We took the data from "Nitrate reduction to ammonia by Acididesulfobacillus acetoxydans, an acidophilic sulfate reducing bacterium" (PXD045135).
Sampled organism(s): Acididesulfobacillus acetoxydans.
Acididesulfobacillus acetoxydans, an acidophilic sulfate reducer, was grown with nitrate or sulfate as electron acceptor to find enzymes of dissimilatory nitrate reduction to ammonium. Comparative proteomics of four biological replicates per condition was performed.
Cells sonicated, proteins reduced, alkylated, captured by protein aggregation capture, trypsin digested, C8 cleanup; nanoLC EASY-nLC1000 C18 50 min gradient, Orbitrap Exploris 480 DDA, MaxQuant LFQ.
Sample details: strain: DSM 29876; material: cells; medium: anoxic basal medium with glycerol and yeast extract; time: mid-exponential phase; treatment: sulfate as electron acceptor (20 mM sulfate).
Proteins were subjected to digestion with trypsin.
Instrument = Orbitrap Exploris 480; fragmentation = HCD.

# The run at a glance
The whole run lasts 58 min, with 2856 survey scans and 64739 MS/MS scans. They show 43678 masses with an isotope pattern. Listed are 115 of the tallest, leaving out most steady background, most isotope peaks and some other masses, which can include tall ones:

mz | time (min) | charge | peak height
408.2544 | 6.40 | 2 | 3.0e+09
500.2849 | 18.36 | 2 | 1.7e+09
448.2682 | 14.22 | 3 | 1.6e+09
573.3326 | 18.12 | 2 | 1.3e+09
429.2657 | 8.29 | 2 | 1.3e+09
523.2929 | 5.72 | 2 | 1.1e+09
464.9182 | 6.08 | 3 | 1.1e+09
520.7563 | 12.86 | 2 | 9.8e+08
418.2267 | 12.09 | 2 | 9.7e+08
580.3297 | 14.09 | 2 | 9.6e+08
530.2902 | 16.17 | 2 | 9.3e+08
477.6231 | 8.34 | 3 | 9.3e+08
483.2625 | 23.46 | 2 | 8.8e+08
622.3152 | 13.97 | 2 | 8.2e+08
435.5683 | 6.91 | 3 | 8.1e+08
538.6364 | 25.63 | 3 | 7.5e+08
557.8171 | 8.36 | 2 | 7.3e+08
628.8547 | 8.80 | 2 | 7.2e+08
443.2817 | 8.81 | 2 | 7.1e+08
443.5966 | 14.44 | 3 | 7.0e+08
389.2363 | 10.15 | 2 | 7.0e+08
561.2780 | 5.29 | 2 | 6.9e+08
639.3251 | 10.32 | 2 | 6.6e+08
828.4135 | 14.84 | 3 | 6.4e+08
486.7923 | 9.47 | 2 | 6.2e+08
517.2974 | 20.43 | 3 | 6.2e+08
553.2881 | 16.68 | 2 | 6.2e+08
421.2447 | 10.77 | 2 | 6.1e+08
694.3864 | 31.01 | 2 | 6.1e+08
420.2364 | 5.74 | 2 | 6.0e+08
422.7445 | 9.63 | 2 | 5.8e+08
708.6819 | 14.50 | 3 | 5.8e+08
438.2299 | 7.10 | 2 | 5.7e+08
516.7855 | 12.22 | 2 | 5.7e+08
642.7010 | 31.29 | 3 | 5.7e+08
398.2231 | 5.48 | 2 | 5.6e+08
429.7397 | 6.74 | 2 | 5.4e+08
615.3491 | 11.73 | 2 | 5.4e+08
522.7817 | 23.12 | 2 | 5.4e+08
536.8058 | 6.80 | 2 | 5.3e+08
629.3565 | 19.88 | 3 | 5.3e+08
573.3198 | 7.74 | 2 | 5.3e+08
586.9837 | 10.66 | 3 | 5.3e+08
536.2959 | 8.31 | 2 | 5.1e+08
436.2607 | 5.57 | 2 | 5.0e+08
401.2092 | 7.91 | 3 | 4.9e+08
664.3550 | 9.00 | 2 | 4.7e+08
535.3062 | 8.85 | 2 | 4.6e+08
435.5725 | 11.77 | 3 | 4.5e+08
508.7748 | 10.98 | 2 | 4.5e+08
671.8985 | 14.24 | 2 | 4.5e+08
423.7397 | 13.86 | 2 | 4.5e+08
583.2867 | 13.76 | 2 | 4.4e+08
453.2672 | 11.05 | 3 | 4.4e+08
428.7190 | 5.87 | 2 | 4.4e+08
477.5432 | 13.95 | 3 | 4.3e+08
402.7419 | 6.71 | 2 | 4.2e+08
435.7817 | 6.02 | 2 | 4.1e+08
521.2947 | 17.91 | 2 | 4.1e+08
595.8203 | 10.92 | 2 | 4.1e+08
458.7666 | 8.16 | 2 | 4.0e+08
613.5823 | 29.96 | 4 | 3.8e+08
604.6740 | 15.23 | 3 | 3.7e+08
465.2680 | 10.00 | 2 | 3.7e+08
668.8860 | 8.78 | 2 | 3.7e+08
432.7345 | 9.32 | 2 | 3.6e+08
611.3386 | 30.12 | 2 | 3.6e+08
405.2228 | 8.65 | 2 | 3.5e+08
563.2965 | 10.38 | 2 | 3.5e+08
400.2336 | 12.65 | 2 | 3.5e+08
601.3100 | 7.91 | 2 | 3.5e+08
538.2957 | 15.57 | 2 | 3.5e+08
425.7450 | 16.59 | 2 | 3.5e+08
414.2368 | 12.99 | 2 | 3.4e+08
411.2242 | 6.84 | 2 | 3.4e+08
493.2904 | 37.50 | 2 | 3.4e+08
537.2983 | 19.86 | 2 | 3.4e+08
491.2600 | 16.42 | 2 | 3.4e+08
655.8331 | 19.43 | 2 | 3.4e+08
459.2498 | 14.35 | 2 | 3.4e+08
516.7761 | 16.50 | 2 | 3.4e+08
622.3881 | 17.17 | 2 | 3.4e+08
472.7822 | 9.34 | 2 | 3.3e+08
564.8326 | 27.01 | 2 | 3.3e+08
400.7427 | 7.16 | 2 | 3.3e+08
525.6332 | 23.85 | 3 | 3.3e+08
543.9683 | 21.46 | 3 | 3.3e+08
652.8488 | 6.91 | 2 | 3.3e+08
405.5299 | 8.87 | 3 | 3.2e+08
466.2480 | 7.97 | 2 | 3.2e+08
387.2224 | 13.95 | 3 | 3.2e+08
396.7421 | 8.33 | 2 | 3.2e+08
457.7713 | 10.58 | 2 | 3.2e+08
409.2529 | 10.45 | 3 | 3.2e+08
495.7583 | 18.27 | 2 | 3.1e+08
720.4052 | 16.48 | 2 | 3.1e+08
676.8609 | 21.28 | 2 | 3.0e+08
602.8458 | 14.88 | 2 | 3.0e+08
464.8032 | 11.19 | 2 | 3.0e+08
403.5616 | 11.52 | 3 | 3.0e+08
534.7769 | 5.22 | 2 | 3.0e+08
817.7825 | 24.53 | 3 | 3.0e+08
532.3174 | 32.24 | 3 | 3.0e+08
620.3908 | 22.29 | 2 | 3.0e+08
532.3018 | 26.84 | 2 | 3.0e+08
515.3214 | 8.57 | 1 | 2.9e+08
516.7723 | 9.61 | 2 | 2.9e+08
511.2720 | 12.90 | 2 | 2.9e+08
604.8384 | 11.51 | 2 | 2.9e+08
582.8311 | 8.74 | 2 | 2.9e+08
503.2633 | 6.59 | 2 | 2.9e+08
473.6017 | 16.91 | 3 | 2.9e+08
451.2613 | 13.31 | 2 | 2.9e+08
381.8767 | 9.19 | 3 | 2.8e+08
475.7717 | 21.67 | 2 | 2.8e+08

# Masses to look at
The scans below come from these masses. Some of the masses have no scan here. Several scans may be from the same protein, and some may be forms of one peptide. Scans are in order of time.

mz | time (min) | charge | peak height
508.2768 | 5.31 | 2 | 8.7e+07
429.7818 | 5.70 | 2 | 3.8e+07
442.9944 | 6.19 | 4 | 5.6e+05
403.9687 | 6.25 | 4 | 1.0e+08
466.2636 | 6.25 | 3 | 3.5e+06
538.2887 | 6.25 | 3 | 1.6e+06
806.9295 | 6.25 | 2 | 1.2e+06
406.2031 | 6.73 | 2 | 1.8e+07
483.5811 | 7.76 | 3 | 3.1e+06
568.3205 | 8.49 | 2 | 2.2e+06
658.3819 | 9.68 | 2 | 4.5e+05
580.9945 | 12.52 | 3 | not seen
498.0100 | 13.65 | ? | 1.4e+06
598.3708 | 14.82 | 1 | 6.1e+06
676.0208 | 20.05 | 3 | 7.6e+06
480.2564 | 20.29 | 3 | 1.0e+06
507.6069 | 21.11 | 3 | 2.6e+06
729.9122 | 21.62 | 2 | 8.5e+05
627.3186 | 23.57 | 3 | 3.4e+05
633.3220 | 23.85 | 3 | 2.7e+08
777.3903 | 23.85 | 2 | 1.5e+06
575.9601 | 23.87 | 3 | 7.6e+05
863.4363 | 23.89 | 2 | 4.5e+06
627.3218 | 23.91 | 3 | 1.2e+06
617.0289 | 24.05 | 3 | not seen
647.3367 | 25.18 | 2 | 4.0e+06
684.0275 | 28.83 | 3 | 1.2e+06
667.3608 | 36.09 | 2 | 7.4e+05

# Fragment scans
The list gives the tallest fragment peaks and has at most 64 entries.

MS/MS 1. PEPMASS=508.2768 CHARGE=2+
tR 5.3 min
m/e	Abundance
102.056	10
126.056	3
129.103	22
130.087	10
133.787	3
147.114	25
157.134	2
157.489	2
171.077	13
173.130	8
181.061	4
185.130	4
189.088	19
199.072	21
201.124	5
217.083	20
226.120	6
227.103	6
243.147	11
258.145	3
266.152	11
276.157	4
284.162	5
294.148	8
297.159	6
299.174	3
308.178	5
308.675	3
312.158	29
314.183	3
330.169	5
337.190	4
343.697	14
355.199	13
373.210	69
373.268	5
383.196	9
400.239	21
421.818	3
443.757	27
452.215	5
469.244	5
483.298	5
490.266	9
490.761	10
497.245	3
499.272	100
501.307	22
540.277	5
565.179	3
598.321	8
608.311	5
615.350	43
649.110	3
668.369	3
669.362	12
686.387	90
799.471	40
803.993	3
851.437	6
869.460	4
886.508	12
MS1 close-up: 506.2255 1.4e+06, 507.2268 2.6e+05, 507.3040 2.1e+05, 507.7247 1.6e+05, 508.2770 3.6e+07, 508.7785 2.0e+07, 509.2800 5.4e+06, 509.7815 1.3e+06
Matched peaks: 102.06 (a1), 129.10 (y1-H2O), 130.09 (y1-NH3), 147.11 (y1), 157.13 (internal LA-CO), 173.13 (internal SL-CO), 185.13 (internal LA), 189.09 (a2), 199.07 (b2-H2O), 201.12 (internal SL), 217.08 (b2), 227.10 (internal PE), 243.15 (internal NK), 258.15 (y2-H2O), 276.16 (y2), 299.17 (y5-H2O++), 308.18 (y5++), 312.16 (b3-H2O), 314.18 (internal ANK), 330.17 (b3), 343.70 (y6++), 355.20 (y3-H2O), 373.21 (y3), 383.20 (b4-H2O), 400.24 (y7++), 443.76 (y8++), 469.24 (internal NKPE), 483.30 (y4-H2O), 499.27 (precursor-H2O++), 501.31 (y4), 598.32 (y5-NH3), 615.35 (y5), 669.36 (y6-NH3), 686.39 (y6), 799.47 (y7), 851.44 (b8-H2O), 886.51 (y8)
Rank 1: ESLANKPEK [high, 99%]

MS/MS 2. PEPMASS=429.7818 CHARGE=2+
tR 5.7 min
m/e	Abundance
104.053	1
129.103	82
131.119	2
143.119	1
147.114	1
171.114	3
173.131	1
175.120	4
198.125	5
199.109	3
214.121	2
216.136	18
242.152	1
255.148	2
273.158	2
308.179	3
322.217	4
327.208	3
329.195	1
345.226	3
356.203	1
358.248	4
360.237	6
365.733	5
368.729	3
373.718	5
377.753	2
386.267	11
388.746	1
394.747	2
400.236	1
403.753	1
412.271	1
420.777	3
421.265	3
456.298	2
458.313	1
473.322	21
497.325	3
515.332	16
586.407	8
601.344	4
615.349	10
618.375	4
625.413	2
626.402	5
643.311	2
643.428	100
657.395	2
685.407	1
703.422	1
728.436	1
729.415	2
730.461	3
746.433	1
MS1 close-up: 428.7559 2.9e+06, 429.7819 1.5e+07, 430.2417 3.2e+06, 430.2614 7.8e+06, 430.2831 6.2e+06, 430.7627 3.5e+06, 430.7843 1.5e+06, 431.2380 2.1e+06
Matched peaks: 129.10 (y1-H2O), 143.12 (internal GI-CO), 147.11 (y1), 171.11 (internal GI), 198.13 (b2-H2O), 199.11 (b2-NH3), 216.14 (b2), 255.15 (b3-H2O), 273.16 (b3), 322.22 (y6++), 360.24 (y3), 377.75 (y7-NH3++), 386.27 (y7++), 420.78 (precursor-H2O++), 421.27 (precursor-NH3++), 456.30 (y4-NH3), 473.32 (y4), 586.41 (y5), 626.40 (y6-NH3), 643.43 (y6)
Rank 1: SKGILGRK [high, 99%]

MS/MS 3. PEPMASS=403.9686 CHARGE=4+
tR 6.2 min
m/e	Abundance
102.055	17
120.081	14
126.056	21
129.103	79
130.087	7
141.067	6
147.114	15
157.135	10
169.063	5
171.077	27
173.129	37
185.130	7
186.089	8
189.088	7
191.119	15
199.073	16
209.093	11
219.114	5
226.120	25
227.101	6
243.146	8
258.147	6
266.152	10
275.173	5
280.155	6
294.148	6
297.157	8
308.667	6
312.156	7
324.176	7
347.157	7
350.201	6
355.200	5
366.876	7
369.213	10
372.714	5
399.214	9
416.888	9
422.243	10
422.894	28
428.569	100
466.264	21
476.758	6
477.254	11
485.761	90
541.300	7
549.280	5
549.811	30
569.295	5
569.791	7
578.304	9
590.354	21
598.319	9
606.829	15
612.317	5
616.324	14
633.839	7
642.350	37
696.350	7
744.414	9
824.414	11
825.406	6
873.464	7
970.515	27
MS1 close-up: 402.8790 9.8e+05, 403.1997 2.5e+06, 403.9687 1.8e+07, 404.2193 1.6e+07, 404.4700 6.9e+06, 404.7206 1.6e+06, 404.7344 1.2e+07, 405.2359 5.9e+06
Against scan 1, this peptide measures about 597.31 Da heavier. Shared peaks include that scan's y1. Shifted by that mass, divided by the ion's charge: scan 1's y2 to 873.46 (y7 here), y3 to 970.52 (y8 here), y5++ to 606.83 (y10++ here), y6++ to 642.35 (y11++ here).
Matched peaks: 102.06 (a1), 120.08 (F immonium), 129.10 (y1-H2O), 130.09 (y1-NH3), 147.11 (y1), 157.14 (internal LA-CO), 185.13 (internal LA), 186.09 (internal AN), 189.09 (a2), 199.07 (b2-H2O), 243.15 (internal NK), 258.15 (y2-NH3), 275.17 (y2), 280.16 (y4++), 308.67 (y5++), 312.16 (b3-H2O), 324.18 (y8+++), 355.20 (internal KPE), 366.88 (y9+++), 372.71 (y6++), 422.24 (y3), 428.57 (y11+++), 466.26 (y12+++), 476.76 (y8-H2O++), 477.25 (y8-NH3++), 485.76 (y8++), 541.30 (y9-NH3++), 549.28 (internal PEKGH), 549.81 (y9++), 598.32 (y10-NH3++), 606.83 (y10++), 616.32 (y5), 633.84 (y11-NH3++), 642.35 (y11++), 696.35 (internal PEKGHF), 744.41 (y6), 873.46 (y7), 970.52 (y8)
Rank 1: ESLANKPEKGHFQK [high, 99%]

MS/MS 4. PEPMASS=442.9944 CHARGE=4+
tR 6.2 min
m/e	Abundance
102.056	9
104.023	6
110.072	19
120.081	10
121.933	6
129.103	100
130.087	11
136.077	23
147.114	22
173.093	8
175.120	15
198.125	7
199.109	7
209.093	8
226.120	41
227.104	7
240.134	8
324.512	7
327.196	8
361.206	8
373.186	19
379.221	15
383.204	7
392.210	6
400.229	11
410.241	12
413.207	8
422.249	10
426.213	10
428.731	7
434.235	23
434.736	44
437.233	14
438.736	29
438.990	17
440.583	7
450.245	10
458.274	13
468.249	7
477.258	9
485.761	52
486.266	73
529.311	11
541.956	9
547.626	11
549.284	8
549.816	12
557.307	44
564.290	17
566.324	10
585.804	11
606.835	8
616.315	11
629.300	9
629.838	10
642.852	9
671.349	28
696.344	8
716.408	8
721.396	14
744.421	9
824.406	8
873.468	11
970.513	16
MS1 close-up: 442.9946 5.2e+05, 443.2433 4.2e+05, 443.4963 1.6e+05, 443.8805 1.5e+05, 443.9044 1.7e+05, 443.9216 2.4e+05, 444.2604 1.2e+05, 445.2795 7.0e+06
Relative to scan 3, the neutral mass is about 156.10 Da heavier. Recurring here: that scan's y3, y5, y6, y7, y8, y8++, y9++ and y10++.
Matched peaks: 102.06 (E immonium), 110.07 (H immonium), 120.08 (F immonium), 129.10 (y1-H2O), 130.09 (y1-NH3), 147.11 (y1), 199.11 (internal PE-CO), 209.09 (internal PE-H2O), 227.10 (internal PE), 373.19 (b3), 400.23 (b7++), 422.25 (y3), 437.23 (y7++), 438.74 (precursor-NH3++++), 438.99 (precursor-NH3++++ isotope), 458.27 (a4), 468.25 (b4-H2O), 477.26 (y8-NH3++), 485.76 (y8++), 486.27 (b4), 529.31 (a5), 549.28 (internal PEKGH), 549.82 (y9++), 557.31 (b5), 606.84 (y10++), 616.32 (y5), 671.35 (b6), 744.42 (y6), 873.47 (y7), 970.51 (y8)
Rank 1: RESLANKPEKGHFQK [high, 99%]

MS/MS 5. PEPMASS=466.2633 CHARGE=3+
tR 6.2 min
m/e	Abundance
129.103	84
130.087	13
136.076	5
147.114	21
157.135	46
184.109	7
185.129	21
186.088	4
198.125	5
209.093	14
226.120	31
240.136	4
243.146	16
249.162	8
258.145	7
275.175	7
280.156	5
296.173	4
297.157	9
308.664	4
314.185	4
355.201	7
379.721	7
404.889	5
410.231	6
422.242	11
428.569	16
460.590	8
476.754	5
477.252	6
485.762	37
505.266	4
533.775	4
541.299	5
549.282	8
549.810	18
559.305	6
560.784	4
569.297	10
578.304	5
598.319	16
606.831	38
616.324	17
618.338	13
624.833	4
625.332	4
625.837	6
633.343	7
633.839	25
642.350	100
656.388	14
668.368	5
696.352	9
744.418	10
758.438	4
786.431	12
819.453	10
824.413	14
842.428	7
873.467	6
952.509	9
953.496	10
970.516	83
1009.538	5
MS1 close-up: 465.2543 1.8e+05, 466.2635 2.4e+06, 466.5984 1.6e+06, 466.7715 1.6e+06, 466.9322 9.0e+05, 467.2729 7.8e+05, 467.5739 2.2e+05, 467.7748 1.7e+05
Compared with scan 3, the neutral mass is about 216.08 Da lighter. The two peak together, so the shorter may have broken off the longer in the ion source. Recurring here: that scan's y6, y7, y8, y8++, y9++, y10++, y11++ and y11+++.
Matched peaks: 129.10 (y1-H2O), 130.09 (y1-NH3), 147.11 (y1), 157.14 (a2), 185.13 (b2), 186.09 (internal AN), 243.15 (internal NK), 258.15 (y2-NH3), 275.18 (y2), 280.16 (y4++), 308.66 (y5++), 314.19 (internal ANK), 355.20 (internal KPE), 404.89 (y10+++), 422.24 (y3), 428.57 (y11+++), 460.59 (precursor-NH3+++), 476.75 (y8-H2O++), 477.25 (y8-NH3++), 485.76 (y8++), 541.30 (y9-NH3++), 549.28 (internal PEKGH), 549.81 (y9++), 559.31 (y4), 598.32 (y10-NH3++), 606.83 (y10++), 616.32 (y5), 625.84 (b11++), 633.34 (y11-H2O++), 633.84 (y11-NH3++), 642.35 (y11++), 696.35 (internal PEKGHF), 744.42 (y6), 873.47 (y7), 952.51 (y8-H2O), 953.50 (y8-NH3), 970.52 (y8)
Rank 1: LANKPEKGHFQK [high, 99%]

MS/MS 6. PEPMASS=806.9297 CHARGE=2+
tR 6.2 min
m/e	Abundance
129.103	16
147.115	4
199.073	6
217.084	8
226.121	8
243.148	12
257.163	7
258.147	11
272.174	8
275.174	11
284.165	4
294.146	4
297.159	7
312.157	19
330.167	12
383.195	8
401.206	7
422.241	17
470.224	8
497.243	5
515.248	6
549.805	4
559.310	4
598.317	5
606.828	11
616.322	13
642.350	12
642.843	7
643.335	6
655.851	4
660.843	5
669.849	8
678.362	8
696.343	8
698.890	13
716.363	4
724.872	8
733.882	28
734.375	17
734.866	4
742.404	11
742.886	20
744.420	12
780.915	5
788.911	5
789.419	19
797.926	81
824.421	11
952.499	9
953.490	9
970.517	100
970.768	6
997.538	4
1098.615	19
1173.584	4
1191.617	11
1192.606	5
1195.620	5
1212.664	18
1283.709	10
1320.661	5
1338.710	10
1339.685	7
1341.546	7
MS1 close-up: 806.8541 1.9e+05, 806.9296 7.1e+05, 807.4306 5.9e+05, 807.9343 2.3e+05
The same neutral mass as scan 3, at another charge and at about the same time. Shared peaks include that scan's y2, y3, y5, y6, y8, y9++, y10++ and y11++.
Matched peaks: 129.10 (y1-H2O), 147.12 (y1), 199.07 (b2-H2O), 217.08 (b2), 243.15 (internal NK), 257.16 (y2-H2O), 258.15 (y2-NH3), 275.17 (y2), 312.16 (b3-H2O), 330.17 (b3), 383.20 (b4-H2O), 401.21 (b4), 422.24 (y3), 497.24 (b5-H2O), 515.25 (b5), 549.81 (y9++), 559.31 (y4), 598.32 (y10-NH3++), 606.83 (y10++), 616.32 (y5), 642.35 (y11++), 643.34 (b6), 660.84 (b12-H2O++), 669.85 (b12++), 698.89 (y12++), 724.87 (b13-H2O++), 733.88 (b13++), 742.40 (y13++), 744.42 (y6), 797.93 (precursor-H2O++), 952.50 (y8-H2O), 953.49 (y8-NH3), 970.52 (y8), 997.54 (b9), 1098.62 (y9), 1191.62 (b11), 1195.62 (y10-NH3), 1212.66 (y10), 1283.71 (y11), 1320.66 (b12-H2O), 1338.71 (b12)
Rank 1: ESLANKPEKGHFQK [high, 99%]

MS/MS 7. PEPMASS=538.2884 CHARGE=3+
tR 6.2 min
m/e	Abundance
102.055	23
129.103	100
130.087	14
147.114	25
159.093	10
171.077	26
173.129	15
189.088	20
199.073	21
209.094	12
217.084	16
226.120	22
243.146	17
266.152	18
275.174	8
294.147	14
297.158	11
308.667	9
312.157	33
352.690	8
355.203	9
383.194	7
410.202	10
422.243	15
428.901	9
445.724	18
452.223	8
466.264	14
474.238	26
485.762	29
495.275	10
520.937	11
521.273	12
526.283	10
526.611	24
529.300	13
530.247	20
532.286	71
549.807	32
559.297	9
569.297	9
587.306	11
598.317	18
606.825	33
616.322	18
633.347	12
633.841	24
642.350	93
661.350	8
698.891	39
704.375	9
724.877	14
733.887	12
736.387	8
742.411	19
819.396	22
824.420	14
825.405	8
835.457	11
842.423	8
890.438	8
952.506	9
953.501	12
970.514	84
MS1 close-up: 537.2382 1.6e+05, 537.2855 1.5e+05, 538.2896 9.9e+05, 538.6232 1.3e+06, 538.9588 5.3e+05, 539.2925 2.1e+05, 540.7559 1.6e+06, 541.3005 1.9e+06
Same neutral mass as scan 6, in a different charge state and at about the same time. The peaks in common include scan 6's y4, y5, y8, y9++, y10++, y11++, y12++ and y13++.
Matched peaks: 102.06 (a1), 129.10 (y1-H2O), 130.09 (y1-NH3), 147.11 (y1), 189.09 (a2), 199.07 (b2-H2O), 217.08 (b2), 243.15 (internal NK), 275.17 (y2), 308.67 (y5++), 312.16 (b3-H2O), 355.20 (internal KPE), 383.19 (b4-H2O), 422.24 (y3), 466.26 (y12+++), 485.76 (y8++), 495.28 (y13+++), 532.29 (precursor-H2O+++), 549.81 (y9++), 559.30 (y4), 587.31 (b11-H2O++), 598.32 (y10-NH3++), 606.83 (y10++), 616.32 (y5), 633.35 (y11-H2O++), 633.84 (y11-NH3++), 642.35 (y11++), 698.89 (y12++), 724.88 (b13-H2O++), 733.89 (b13++), 742.41 (y13++), 952.51 (y8-H2O), 953.50 (y8-NH3), 970.51 (y8)
Rank 1: ESLANKPEKGHFQK [high, 99%]

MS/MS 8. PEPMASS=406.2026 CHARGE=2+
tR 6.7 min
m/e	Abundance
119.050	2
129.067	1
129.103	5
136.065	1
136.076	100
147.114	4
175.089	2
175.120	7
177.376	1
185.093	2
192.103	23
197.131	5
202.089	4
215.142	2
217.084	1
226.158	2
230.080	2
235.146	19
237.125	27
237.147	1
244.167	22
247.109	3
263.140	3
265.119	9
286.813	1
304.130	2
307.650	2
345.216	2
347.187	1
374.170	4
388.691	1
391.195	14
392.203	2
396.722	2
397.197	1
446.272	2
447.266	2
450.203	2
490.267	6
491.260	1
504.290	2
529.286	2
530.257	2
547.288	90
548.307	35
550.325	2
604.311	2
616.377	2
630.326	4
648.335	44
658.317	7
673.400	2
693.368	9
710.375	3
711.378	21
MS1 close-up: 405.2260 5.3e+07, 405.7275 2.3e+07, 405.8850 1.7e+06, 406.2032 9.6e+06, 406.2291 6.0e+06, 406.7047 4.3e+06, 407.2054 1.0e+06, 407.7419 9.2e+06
Matched peaks: 136.08 (Y immonium), 175.12 (y1), 217.08 (internal SE), 237.13 (a2), 247.11 (b2-H2O), 265.12 (b2), 304.13 (b3-H2O), 374.17 (y3-NH3), 391.20 (y3), 397.20 (precursor-H2O++), 490.27 (y4), 530.26 (y5-NH3), 547.29 (y5), 630.33 (y6-H2O), 648.34 (y6)
Rank 1: YTGVSER [high, 99%]

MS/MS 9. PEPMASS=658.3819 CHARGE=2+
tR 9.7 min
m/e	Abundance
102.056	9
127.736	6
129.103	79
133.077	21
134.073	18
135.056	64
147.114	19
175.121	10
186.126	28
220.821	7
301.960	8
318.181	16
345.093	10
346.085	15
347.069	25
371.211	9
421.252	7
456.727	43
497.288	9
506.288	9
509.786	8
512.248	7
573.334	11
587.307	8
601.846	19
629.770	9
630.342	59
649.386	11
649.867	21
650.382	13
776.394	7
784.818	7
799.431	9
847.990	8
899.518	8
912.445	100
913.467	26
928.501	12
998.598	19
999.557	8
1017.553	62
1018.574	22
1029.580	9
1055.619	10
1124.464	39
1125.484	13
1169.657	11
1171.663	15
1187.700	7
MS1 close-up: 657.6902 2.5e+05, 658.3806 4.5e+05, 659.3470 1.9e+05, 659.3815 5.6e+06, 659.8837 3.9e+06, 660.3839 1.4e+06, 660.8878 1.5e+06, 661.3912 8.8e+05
Matched peaks: 102.06 (E immonium), 129.10 (y1-H2O), 147.11 (y1), 186.13 (y2-H2O), 318.18 (y4), 573.33 (y11++), 601.85 (y12++), 649.39 (precursor-H2O++), 649.87 (precursor-NH3++), 899.52 (b8), 998.60 (b9), 999.56 (y10-H2O), 1017.55 (y10), 1055.62 (b10), 1169.66 (b12)
Rank 1: LGKPFREAVGGGK [high, 99%]

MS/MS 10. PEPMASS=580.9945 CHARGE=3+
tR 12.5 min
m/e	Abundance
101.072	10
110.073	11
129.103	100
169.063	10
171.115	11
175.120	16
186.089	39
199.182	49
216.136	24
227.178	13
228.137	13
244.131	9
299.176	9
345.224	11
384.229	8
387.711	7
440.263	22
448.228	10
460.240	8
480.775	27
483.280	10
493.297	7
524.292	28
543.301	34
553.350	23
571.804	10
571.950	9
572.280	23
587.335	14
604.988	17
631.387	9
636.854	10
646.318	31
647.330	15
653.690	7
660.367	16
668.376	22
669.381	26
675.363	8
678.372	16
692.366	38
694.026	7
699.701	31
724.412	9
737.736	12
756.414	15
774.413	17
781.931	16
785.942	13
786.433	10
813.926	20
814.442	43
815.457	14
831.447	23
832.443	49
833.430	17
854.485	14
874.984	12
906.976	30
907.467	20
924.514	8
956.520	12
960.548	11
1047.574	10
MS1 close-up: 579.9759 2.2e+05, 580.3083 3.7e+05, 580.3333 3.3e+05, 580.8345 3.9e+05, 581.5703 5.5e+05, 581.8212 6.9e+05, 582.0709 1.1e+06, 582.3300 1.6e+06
Matched peaks: 101.07 (Q immonium), 171.12 (b2), 175.12 (y1), 228.14 (b3), 299.18 (internal GLQ), 345.22 (y3), 387.71 (y7++), 524.29 (y14+++), 543.30 (y15+++), 572.28 (y5-NH3), 636.85 (y11++), 646.32 (y6), 692.37 (y12-NH3++), 756.41 (y7-H2O), 774.41 (y7), 785.94 (y14++), 814.44 (y15++), 854.49 (b8)
Rank 1: IGGLQKQEIKGEDGLR [high, 99%]

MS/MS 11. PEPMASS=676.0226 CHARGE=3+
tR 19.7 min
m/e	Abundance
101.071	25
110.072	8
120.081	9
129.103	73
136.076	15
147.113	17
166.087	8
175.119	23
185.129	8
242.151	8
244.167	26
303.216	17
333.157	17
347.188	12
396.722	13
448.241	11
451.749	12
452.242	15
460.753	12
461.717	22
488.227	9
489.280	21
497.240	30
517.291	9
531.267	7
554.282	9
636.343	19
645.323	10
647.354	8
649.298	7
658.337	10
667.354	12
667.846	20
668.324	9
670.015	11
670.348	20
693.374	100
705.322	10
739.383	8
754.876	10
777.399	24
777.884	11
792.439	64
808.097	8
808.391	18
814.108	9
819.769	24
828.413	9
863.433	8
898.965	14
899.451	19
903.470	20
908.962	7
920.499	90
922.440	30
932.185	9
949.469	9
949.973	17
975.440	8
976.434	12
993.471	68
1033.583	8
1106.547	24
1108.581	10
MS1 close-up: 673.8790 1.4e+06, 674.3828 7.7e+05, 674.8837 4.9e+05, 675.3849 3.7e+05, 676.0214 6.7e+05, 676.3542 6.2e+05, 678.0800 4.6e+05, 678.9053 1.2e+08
Matched peaks: 101.07 (Q immonium), 120.08 (F immonium), 136.08 (Y immonium), 175.12 (y1), 185.13 (internal AI), 242.15 (internal IQ), 303.22 (y2), 347.19 (y6++), 396.72 (y7++), 451.75 (y8-H2O++), 452.24 (y8-NH3++), 460.75 (y8++), 461.72 (b9++), 488.23 (b10-H2O++), 489.28 (y4), 497.24 (b10++), 517.29 (y9++), 636.34 (y5), 645.32 (b7), 658.34 (b13-H2O++), 667.35 (b13++), 670.02 (precursor-H2O+++), 670.35 (precursor-NH3+++), 693.37 (y6), 777.40 (y14++), 792.44 (y7), 808.39 (b8), 863.43 (y16++), 898.97 (y17++), 903.47 (y8-NH3), 920.50 (y8), 922.44 (b9), 949.47 (y18++), 949.97 (y18++ isotope), 975.44 (b10-H2O), 976.43 (b10-NH3), 993.47 (b10), 1033.58 (y9), 1106.55 (b11)
Rank 1: KTAATDGYNAIQVGFGEKR [high, 99%]

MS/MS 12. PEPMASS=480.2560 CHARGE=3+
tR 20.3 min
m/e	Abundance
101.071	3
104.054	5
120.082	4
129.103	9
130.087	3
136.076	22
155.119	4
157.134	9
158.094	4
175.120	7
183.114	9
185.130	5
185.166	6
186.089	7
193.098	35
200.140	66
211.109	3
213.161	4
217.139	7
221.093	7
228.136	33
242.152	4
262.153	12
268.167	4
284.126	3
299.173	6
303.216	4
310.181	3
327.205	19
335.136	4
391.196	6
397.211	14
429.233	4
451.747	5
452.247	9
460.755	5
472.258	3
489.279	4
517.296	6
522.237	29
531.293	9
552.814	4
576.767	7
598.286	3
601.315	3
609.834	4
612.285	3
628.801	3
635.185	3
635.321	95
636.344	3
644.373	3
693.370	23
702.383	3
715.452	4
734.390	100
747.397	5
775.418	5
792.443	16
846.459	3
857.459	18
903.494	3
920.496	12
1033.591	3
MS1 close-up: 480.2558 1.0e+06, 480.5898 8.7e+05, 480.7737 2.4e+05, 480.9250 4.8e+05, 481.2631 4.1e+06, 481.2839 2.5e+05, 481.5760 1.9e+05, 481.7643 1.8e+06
Against scan 11, this peptide measures about 587.30 Da lighter. Shared peaks include scan 11's y4, y5, y6, y7, y8, y8++, y9 and y9++. Moved by the same mass: scan 11's b8 to 221.09 (b2 here), b9 to 335.14 (b3 here).
Matched peaks: 101.07 (Q immonium), 120.08 (F immonium), 136.08 (Y immonium), 158.09 (y1-NH3), 175.12 (y1), 193.10 (a2), 221.09 (b2), 299.17 (internal NAI), 303.22 (y2), 335.14 (b3), 451.75 (y8-H2O++), 452.25 (y8-NH3++), 460.76 (y8++), 472.26 (y4-NH3), 489.28 (y4), 517.30 (y9++), 552.81 (y10++), 601.32 (y11-NH3++), 609.83 (y11++), 636.34 (y5), 693.37 (y6), 775.42 (y7-NH3), 792.44 (y7), 920.50 (y8), 1033.59 (y9)
Rank 1: GYNAIQVGFGEKR [high, 99%]

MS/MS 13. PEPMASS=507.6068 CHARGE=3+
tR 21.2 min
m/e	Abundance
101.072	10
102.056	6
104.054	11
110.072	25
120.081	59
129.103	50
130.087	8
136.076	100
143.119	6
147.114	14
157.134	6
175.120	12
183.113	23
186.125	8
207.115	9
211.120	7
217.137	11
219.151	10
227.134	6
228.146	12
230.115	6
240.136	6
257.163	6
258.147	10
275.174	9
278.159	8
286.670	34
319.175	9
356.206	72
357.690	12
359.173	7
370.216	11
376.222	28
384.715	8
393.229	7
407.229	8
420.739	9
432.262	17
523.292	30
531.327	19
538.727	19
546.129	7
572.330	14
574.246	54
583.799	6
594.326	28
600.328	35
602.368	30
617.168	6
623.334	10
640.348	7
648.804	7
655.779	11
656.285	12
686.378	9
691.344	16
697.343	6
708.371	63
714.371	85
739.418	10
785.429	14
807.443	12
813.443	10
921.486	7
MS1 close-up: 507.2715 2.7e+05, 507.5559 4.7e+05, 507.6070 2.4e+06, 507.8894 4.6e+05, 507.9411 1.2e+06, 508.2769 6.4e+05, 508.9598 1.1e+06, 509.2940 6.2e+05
Matched peaks: 101.07 (Q immonium), 120.08 (F immonium), 129.10 (y1-H2O), 130.09 (y1-NH3), 147.11 (y1), 211.12 (b2-NH3), 227.13 (b4++), 228.15 (b2), 230.12 (internal TQ), 257.16 (y2-H2O), 258.15 (y2-NH3), 275.17 (y2), 356.21 (b3), 357.69 (b6++), 359.17 (internal PFN), 376.22 (y3), 407.23 (b7++), 523.29 (y4), 572.33 (a5), 594.33 (y5), 600.33 (b5), 686.38 (a6), 691.34 (y6-NH3), 697.34 (b6-NH3), 708.37 (y6), 714.37 (b6), 807.44 (y7), 813.44 (b7), 921.49 (y8)
Rank 1: ARQPFNVNAFTQK [high, 99%]

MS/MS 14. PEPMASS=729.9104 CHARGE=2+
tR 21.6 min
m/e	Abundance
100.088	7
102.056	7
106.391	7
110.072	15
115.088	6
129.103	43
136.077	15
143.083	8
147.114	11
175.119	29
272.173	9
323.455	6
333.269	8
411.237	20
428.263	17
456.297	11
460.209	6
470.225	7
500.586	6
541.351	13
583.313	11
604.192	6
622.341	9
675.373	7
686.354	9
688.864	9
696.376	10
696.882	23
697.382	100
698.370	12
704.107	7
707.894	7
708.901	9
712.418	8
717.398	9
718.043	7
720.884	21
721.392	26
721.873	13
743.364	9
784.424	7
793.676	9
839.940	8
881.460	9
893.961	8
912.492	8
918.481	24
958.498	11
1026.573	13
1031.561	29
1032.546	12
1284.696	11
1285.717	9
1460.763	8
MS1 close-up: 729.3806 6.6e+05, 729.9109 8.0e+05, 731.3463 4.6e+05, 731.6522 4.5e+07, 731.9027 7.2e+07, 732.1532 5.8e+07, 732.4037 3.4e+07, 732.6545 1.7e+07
Matched peaks: 102.06 (E immonium), 136.08 (Y immonium), 175.12 (y1), 411.24 (y4-NH3), 428.26 (y4), 541.35 (y5), 583.31 (y10-NH3++), 675.37 (b5), 721.39 (precursor-NH3++), 784.42 (y7), 918.48 (b7), 1026.57 (y9), 1031.56 (b8), 1284.70 (b11)
Rank 1: IYRELNEIPGVR [fairly high, 90%]

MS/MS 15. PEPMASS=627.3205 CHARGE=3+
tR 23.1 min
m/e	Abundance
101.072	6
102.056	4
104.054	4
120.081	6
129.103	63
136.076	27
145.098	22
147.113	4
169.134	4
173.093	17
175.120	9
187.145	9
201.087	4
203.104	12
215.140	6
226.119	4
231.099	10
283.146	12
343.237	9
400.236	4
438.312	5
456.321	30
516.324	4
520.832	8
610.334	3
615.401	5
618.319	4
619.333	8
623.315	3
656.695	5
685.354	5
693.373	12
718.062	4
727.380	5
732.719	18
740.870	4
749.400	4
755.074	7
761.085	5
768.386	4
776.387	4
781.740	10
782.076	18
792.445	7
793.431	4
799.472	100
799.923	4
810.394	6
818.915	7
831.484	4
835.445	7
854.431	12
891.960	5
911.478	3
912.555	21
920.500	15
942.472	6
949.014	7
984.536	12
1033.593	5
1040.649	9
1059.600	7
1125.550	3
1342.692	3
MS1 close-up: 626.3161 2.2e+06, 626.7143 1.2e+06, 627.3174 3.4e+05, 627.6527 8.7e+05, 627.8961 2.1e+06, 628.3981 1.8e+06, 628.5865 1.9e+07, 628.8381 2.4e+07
Matched peaks: 101.07 (Q immonium), 102.06 (E immonium), 120.08 (F immonium), 136.08 (Y immonium), 145.10 (a2), 173.09 (b2), 175.12 (y1), 226.12 (b3-H2O), 693.37 (y6), 768.39 (y14++), 792.45 (y7), 810.39 (y15-NH3++), 818.92 (y15++), 854.43 (y16++), 920.50 (y8), 1033.59 (y9)
Rank 1: TAATD[-18.0106]GYNAIQVGFGEKR [very low, 30%]; or none of these [medium, 70%]

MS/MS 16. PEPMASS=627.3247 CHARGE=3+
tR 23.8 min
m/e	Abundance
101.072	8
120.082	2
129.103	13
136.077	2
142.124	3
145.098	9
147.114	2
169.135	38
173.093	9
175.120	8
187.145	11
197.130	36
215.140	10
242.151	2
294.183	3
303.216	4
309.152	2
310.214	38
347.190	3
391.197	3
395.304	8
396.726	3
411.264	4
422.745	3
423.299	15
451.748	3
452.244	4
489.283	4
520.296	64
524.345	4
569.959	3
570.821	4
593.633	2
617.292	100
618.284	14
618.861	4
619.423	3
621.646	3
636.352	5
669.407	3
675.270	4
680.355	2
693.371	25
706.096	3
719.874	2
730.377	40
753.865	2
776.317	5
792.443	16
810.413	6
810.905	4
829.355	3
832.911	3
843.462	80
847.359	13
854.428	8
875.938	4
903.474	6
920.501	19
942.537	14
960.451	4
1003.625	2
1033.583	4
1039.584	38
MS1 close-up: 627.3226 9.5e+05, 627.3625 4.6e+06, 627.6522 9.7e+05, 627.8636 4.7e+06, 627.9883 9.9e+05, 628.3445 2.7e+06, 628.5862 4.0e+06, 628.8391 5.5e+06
Against scan 11, this peptide measures about 146.09 Da lighter. Recurring here: scan 11's y4, y5, y6, y6++, y7, y7++, y8 and y9. Shifted by that mass: scan 11's b10 to 847.36 (b9 here), b11 to 960.45 (b10 here).
Matched peaks: 101.07 (Q immonium), 120.08 (F immonium), 136.08 (Y immonium), 145.10 (a2), 173.09 (b2), 175.12 (y1), 303.22 (y2), 309.15 (b4-H2O), 347.19 (y6++), 396.73 (y7++), 451.75 (y8-H2O++), 452.24 (y8-NH3++), 489.28 (y4), 569.96 (y16+++), 593.63 (y17+++), 621.65 (precursor-NH3+++), 636.35 (y5), 693.37 (y6), 719.87 (y13++), 776.32 (b8), 792.44 (y7), 829.36 (b9-H2O), 847.36 (b9), 854.43 (y16++), 903.47 (y8-NH3), 920.50 (y8), 960.45 (b10), 1033.58 (y9)
Rank 1: TAAT[-18.0106]DGYNAIQVGFGEKR [medium, 65%]; or TAATD[-18.0106]GYNAIQVGFGEKR [very low, 25%]
The fragments leave the site open.

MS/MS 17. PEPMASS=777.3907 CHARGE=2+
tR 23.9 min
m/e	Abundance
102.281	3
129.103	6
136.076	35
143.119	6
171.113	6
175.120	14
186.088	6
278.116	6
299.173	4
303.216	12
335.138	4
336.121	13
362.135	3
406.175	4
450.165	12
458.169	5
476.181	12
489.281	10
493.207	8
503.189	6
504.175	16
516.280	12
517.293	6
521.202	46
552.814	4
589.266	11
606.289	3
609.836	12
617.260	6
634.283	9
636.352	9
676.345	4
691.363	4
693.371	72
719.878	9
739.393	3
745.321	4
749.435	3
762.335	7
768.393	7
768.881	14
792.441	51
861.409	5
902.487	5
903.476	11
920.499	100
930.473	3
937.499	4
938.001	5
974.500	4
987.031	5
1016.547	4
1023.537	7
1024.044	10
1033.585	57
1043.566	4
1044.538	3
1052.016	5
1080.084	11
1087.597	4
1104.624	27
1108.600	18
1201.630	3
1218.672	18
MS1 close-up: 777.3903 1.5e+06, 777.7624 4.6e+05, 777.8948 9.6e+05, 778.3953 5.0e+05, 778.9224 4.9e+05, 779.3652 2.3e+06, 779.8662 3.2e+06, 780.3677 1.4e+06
Compared with scan 12, the neutral mass is about 115.02 Da heavier. The peaks in common include scan 12's y5, y6, y7, y8, y9, y9++, y10++ and y11++. Moved by the same mass: that scan's b2 to 336.12 (b3 here), b3 to 450.17 (b4 here).
Matched peaks: 136.08 (Y immonium), 175.12 (y1), 186.09 (internal NA), 278.12 (internal YN), 299.17 (internal NAI), 303.22 (y2), 335.14 (internal GYN), 336.12 (b3), 406.18 (internal GYNA), 450.17 (b4), 489.28 (y4), 493.21 (a5), 503.19 (b5-H2O), 504.18 (b5-NH3), 517.29 (y9++), 521.20 (b5), 552.81 (y10++), 606.29 (a6), 609.84 (y11++), 617.26 (b6-NH3), 634.28 (b6), 636.35 (y5), 676.35 (y6-NH3), 691.36 (y12++), 693.37 (y6), 719.88 (y13++), 745.32 (b7-NH3), 768.39 (precursor-H2O++), 768.88 (precursor-NH3++), 792.44 (y7), 861.41 (b8), 902.49 (y8-H2O), 903.48 (y8-NH3), 920.50 (y8), 1033.59 (y9), 1087.60 (y10-NH3), 1104.62 (y10), 1201.63 (y11-NH3), 1218.67 (y11)
Rank 1: DGYNAIQVGFGEKR [high, 99%]

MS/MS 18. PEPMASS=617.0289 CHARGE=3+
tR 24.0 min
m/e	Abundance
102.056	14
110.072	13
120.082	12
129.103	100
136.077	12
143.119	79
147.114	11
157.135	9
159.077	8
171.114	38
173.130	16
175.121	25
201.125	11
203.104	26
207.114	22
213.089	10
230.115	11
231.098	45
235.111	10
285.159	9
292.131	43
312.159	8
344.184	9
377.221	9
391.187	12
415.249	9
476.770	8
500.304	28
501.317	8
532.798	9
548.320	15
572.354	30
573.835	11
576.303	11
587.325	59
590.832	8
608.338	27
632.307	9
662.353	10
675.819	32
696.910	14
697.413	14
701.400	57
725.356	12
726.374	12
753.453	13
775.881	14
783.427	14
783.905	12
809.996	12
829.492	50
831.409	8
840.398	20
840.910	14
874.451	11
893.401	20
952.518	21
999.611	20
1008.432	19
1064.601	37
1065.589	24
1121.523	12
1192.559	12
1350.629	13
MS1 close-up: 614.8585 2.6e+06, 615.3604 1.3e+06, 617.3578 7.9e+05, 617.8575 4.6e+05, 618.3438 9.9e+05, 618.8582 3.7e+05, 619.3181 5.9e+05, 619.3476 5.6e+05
Matched peaks: 102.06 (E immonium), 136.08 (Y immonium), 175.12 (y1), 203.10 (a2), 213.09 (b2-H2O), 231.10 (b2), 292.13 (internal YAG), 344.18 (b3), 532.80 (y9++), 548.32 (y4), 587.33 (b11++), 696.91 (y12++), 697.41 (y12++ isotope), 753.45 (y13++), 810.00 (y14++), 1064.60 (y9)
Rank 1: TEILSLKPYAGKPYLR [fairly high, 90%]
Another precursor seems to contribute: AVETVSAALDGMEGKKDE (3+, m/z 617.30): 171.11 (b2), 391.19 (y3), 576.30 (y5), 1008.43 (y9), 1121.52 (y10), 1192.56 (y11), 1350.63 (y13)

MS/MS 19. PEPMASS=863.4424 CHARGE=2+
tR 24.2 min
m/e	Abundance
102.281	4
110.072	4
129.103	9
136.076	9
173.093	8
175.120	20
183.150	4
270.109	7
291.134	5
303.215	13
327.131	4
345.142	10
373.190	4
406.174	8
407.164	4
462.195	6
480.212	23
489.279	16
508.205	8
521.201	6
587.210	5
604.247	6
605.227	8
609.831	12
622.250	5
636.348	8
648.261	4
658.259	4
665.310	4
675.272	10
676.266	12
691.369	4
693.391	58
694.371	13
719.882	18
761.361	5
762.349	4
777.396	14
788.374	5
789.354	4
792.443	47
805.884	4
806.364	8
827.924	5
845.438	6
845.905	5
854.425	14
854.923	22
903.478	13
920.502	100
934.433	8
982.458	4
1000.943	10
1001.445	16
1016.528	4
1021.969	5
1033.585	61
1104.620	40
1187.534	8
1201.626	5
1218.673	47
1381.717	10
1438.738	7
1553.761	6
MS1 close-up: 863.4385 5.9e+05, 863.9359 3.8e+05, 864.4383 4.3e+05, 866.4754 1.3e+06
Compared with scan 17, this peptide measures about 172.10 Da heavier. Recurring here: scan 17's y7, y8, y9, y10, y11, y11++, y12++ and y13++.
Matched peaks: 136.08 (Y immonium), 173.09 (b2), 175.12 (y1), 270.11 (b3-H2O), 303.22 (y2), 327.13 (b4-H2O), 345.14 (b4), 406.17 (internal GYNA), 480.21 (a5), 489.28 (y4), 508.21 (b5), 604.25 (b6-H2O), 605.23 (b6-NH3), 609.83 (y11++), 622.25 (b6), 636.35 (y5), 675.27 (b7-H2O), 676.27 (b7-NH3), 691.37 (y12++), 719.88 (y13++), 777.40 (y14++), 789.35 (b8-NH3), 792.44 (y7), 806.36 (b8), 827.92 (y15++), 854.43 (precursor-H2O++), 854.92 (precursor-NH3++), 903.48 (y8-NH3), 920.50 (y8), 934.43 (b9), 1033.59 (y9), 1104.62 (y10), 1201.63 (y11-NH3), 1218.67 (y11), 1381.72 (y12), 1438.74 (y13), 1553.76 (y14)
Rank 1: ATDGYNAIQVGFGEKR [high, 99%]

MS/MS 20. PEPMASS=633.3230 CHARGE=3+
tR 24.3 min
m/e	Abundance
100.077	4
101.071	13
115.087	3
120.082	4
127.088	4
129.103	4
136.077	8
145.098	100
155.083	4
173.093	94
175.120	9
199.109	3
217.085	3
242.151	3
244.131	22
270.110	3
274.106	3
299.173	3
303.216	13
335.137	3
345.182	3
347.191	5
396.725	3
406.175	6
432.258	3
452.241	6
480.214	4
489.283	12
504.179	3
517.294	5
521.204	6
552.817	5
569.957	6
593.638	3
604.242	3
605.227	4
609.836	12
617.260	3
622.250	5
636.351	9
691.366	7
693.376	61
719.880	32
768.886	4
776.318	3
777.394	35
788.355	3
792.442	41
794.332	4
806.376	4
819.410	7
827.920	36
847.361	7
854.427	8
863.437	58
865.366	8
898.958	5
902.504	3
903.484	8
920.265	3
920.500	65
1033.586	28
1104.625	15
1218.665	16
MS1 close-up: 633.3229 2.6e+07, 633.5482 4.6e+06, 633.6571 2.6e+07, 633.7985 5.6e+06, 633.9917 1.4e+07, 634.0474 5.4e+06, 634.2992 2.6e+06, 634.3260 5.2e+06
Relative to scan 11, the neutral mass is about 128.10 Da lighter. Recurring here: scan 11's y7, y7++, y8, y9, y9++, y14++, y16++ and y17++. Shifted by that mass: scan 11's b9 to 794.33 (b8 here), b10 to 865.37 (b9 here).
Matched peaks: 101.07 (Q immonium), 120.08 (F immonium), 136.08 (Y immonium), 145.10 (a2), 155.08 (b2-H2O), 173.09 (b2), 175.12 (y1), 217.09 (internal TD), 242.15 (internal IQ), 244.13 (b3), 274.11 (internal TDG), 299.17 (internal NAI), 303.22 (y2), 335.14 (internal GYN), 345.18 (b4), 347.19 (y6++), 396.73 (y7++), 406.18 (internal GYNA), 432.26 (y3), 452.24 (y8-NH3++), 489.28 (y4), 517.29 (y9++), 552.82 (y10++), 609.84 (y11++), 636.35 (y5), 691.37 (y12++), 693.38 (y6), 719.88 (y13++), 768.89 (y14-NH3++), 776.32 (b8-H2O), 777.39 (y14++), 792.44 (y7), 794.33 (b8), 819.41 (y15-NH3++), 827.92 (y15++), 847.36 (b9-H2O), 854.43 (y16-H2O++), 863.44 (y16++), 865.37 (b9), 898.96 (y17++), 903.48 (y8-NH3), 920.50 (y8), 1033.59 (y9), 1104.63 (y10), 1218.67 (y11)
Rank 1: TAATDGYNAIQVGFGEKR [high, 99%]

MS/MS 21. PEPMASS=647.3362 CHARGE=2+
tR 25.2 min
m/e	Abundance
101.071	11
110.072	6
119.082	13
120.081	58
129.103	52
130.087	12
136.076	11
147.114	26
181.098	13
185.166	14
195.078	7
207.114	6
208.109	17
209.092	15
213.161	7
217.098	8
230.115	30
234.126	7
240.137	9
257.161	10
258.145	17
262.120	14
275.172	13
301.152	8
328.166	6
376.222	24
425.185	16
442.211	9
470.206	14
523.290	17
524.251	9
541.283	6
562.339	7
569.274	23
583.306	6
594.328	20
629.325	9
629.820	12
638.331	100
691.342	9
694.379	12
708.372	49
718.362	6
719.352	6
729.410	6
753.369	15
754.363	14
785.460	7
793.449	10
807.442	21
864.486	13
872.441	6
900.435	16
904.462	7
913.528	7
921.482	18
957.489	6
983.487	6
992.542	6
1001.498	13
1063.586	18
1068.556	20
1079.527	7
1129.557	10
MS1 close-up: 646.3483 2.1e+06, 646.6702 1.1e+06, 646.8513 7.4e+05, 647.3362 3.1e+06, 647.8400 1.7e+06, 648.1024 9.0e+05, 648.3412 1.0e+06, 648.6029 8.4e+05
Against scan 13, the neutral mass is about 227.14 Da lighter. The peaks in common include that scan's y1, y2, y3, y4, y5, y6, y7 and y8.
Matched peaks: 101.07 (a1), 120.08 (F immonium), 129.10 (y1-H2O), 130.09 (y1-NH3), 147.11 (y1), 208.11 (b2-H2O), 209.09 (b2-NH3), 230.12 (internal TQ), 234.13 (internal FN-CO), 257.16 (y2-H2O), 258.15 (y2-NH3), 262.12 (internal FN), 275.17 (y2), 328.17 (internal NVN), 376.22 (y3), 470.21 (b4-NH3), 523.29 (y4), 569.27 (b5-NH3), 583.31 (y10++), 594.33 (y5), 638.33 (precursor-H2O++), 691.34 (y6-NH3), 708.37 (y6), 753.37 (b7-H2O), 754.36 (b7-NH3), 807.44 (y7), 900.44 (b8-H2O), 904.46 (y8-NH3), 921.48 (y8), 1001.50 (b9-H2O), 1068.56 (y9), 1129.56 (b10-H2O)
Rank 1: QPFNVNAFTQK [high, 99%]

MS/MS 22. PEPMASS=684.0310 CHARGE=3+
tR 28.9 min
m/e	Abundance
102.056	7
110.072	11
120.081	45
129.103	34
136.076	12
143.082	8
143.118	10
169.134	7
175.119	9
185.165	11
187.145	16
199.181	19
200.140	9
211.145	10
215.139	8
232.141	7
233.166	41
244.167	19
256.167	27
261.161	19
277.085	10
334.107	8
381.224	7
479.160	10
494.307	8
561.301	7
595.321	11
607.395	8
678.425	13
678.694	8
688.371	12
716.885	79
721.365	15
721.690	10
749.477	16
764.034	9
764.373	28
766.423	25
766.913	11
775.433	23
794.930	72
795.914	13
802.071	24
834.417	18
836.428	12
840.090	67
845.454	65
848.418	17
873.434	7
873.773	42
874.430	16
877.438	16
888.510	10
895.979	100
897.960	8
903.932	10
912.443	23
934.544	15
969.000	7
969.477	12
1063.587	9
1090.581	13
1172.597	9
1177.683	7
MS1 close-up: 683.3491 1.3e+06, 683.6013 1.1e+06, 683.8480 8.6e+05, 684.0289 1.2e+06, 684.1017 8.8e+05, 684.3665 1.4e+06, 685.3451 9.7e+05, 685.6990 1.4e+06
Matched peaks: 102.06 (E immonium), 110.07 (H immonium), 129.10 (y1-H2O), 143.08 (b2), 244.17 (y2), 256.17 (b3), 381.22 (y3), 494.31 (y4), 607.40 (y5), 678.43 (y6), 749.48 (y7), 848.42 (y16++), 897.96 (y17++), 934.54 (y9), 969.48 (b10-H2O), 1063.59 (y10)
Rank 1: AAIVGEM[+15.9949]GELENAAAILHPK [fairly high, 90%]

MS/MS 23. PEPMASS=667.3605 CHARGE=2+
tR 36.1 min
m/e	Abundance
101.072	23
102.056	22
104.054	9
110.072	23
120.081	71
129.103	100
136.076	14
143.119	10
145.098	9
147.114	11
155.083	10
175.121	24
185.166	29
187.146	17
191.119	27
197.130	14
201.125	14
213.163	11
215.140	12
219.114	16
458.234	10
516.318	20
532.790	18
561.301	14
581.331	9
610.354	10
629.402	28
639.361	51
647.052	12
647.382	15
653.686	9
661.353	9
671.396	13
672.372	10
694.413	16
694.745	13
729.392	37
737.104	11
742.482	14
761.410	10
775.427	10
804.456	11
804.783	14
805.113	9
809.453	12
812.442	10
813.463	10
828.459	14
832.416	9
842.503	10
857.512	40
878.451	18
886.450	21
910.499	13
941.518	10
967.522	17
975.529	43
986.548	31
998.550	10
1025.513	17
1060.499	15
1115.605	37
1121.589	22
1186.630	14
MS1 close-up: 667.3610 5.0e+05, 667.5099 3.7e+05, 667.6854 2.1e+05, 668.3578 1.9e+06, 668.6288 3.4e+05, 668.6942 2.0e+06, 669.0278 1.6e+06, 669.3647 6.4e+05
Matched peaks: 102.06 (E immonium), 120.08 (F immonium), 175.12 (y1), 191.12 (a2), 219.11 (b2), 516.32 (y4), 629.40 (y5), 742.48 (y6), 857.51 (y7), 986.55 (y8), 1060.50 (b9), 1115.61 (y9), 1186.63 (y10)
Rank 1: FAEEDILEIVR [high, 99%]

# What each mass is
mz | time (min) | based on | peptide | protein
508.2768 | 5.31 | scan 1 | ESLANKPEK | rplC
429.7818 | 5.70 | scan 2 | SKGILGRK | rplC
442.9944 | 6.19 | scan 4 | RESLANKPEKGHFQK | rplC
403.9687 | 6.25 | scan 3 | ESLANKPEKGHFQK | rplC
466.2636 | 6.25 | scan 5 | LANKPEKGHFQK | rplC
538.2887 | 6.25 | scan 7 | ESLANKPEKGHFQK | rplC
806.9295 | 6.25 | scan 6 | ESLANKPEKGHFQK | rplC
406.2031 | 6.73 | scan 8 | YTGVSER | hisC
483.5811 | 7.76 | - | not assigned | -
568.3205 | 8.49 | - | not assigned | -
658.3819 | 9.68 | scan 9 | LGKPFREAVGGGK | Amino acid synthesis, putative (A0A8S0XB63)
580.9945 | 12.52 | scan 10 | IGGLQKQEIKGEDGLR | Amino acid synthesis, putative (A0A8S0XB63)
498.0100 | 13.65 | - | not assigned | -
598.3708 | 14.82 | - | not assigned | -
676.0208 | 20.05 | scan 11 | KTAATDGYNAIQVGFGEKR | rplC
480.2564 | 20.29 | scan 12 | GYNAIQVGFGEKR | rplC
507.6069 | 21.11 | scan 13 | ARQPFNVNAFTQK | hisC
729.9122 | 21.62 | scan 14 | IYRELNEIPGVR | hisC
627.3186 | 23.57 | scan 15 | TAATD[-18.0106]GYNAIQVGFGEKR (only a guess) | rplC, if the peptide is right
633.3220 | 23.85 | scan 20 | TAATDGYNAIQVGFGEKR | rplC
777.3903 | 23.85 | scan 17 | DGYNAIQVGFGEKR | rplC
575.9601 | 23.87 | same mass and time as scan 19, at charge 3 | ATDGYNAIQVGFGEKR | rplC
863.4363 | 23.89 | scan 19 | ATDGYNAIQVGFGEKR | rplC
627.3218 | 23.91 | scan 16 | TAAT[-18.0106]DGYNAIQVGFGEKR (site uncertain) | rplC
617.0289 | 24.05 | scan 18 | TEILSLKPYAGKPYLR | hisC
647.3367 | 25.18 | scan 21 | QPFNVNAFTQK | hisC
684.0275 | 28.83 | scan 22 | AAIVGEM[+15.9949]GELENAAAILHPK | Amino acid synthesis, putative (A0A8S0XB63)
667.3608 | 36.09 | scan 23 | FAEEDILEIVR | hisC

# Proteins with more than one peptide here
- Scans 1, 2, 3, 4, 5, 6, 7, 11, 12, 16, 17, 19 and 20: 10 peptides of Large ribosomal subunit protein uL3 (rplC, A0A8S0WWA4). These scans cover residues 2-9 and 39-71 of its 214 residues. Scan 15 may belong here too.
- Scans 8, 13, 14, 18, 21 and 23: 6 peptides of Histidinol-phosphate aminotransferase (hisC, A0A8S0W986). These scans cover residues 16-31, 77-83, 171-181, 244-256 and 282-293 of its 359 residues.
- Scans 9, 10 and 22: 3 peptides of Amino acid synthesis, putative (DEACI_1469, A0A8S0XB63). These scans cover residues 81-113 and 177-192 of its 192 residues.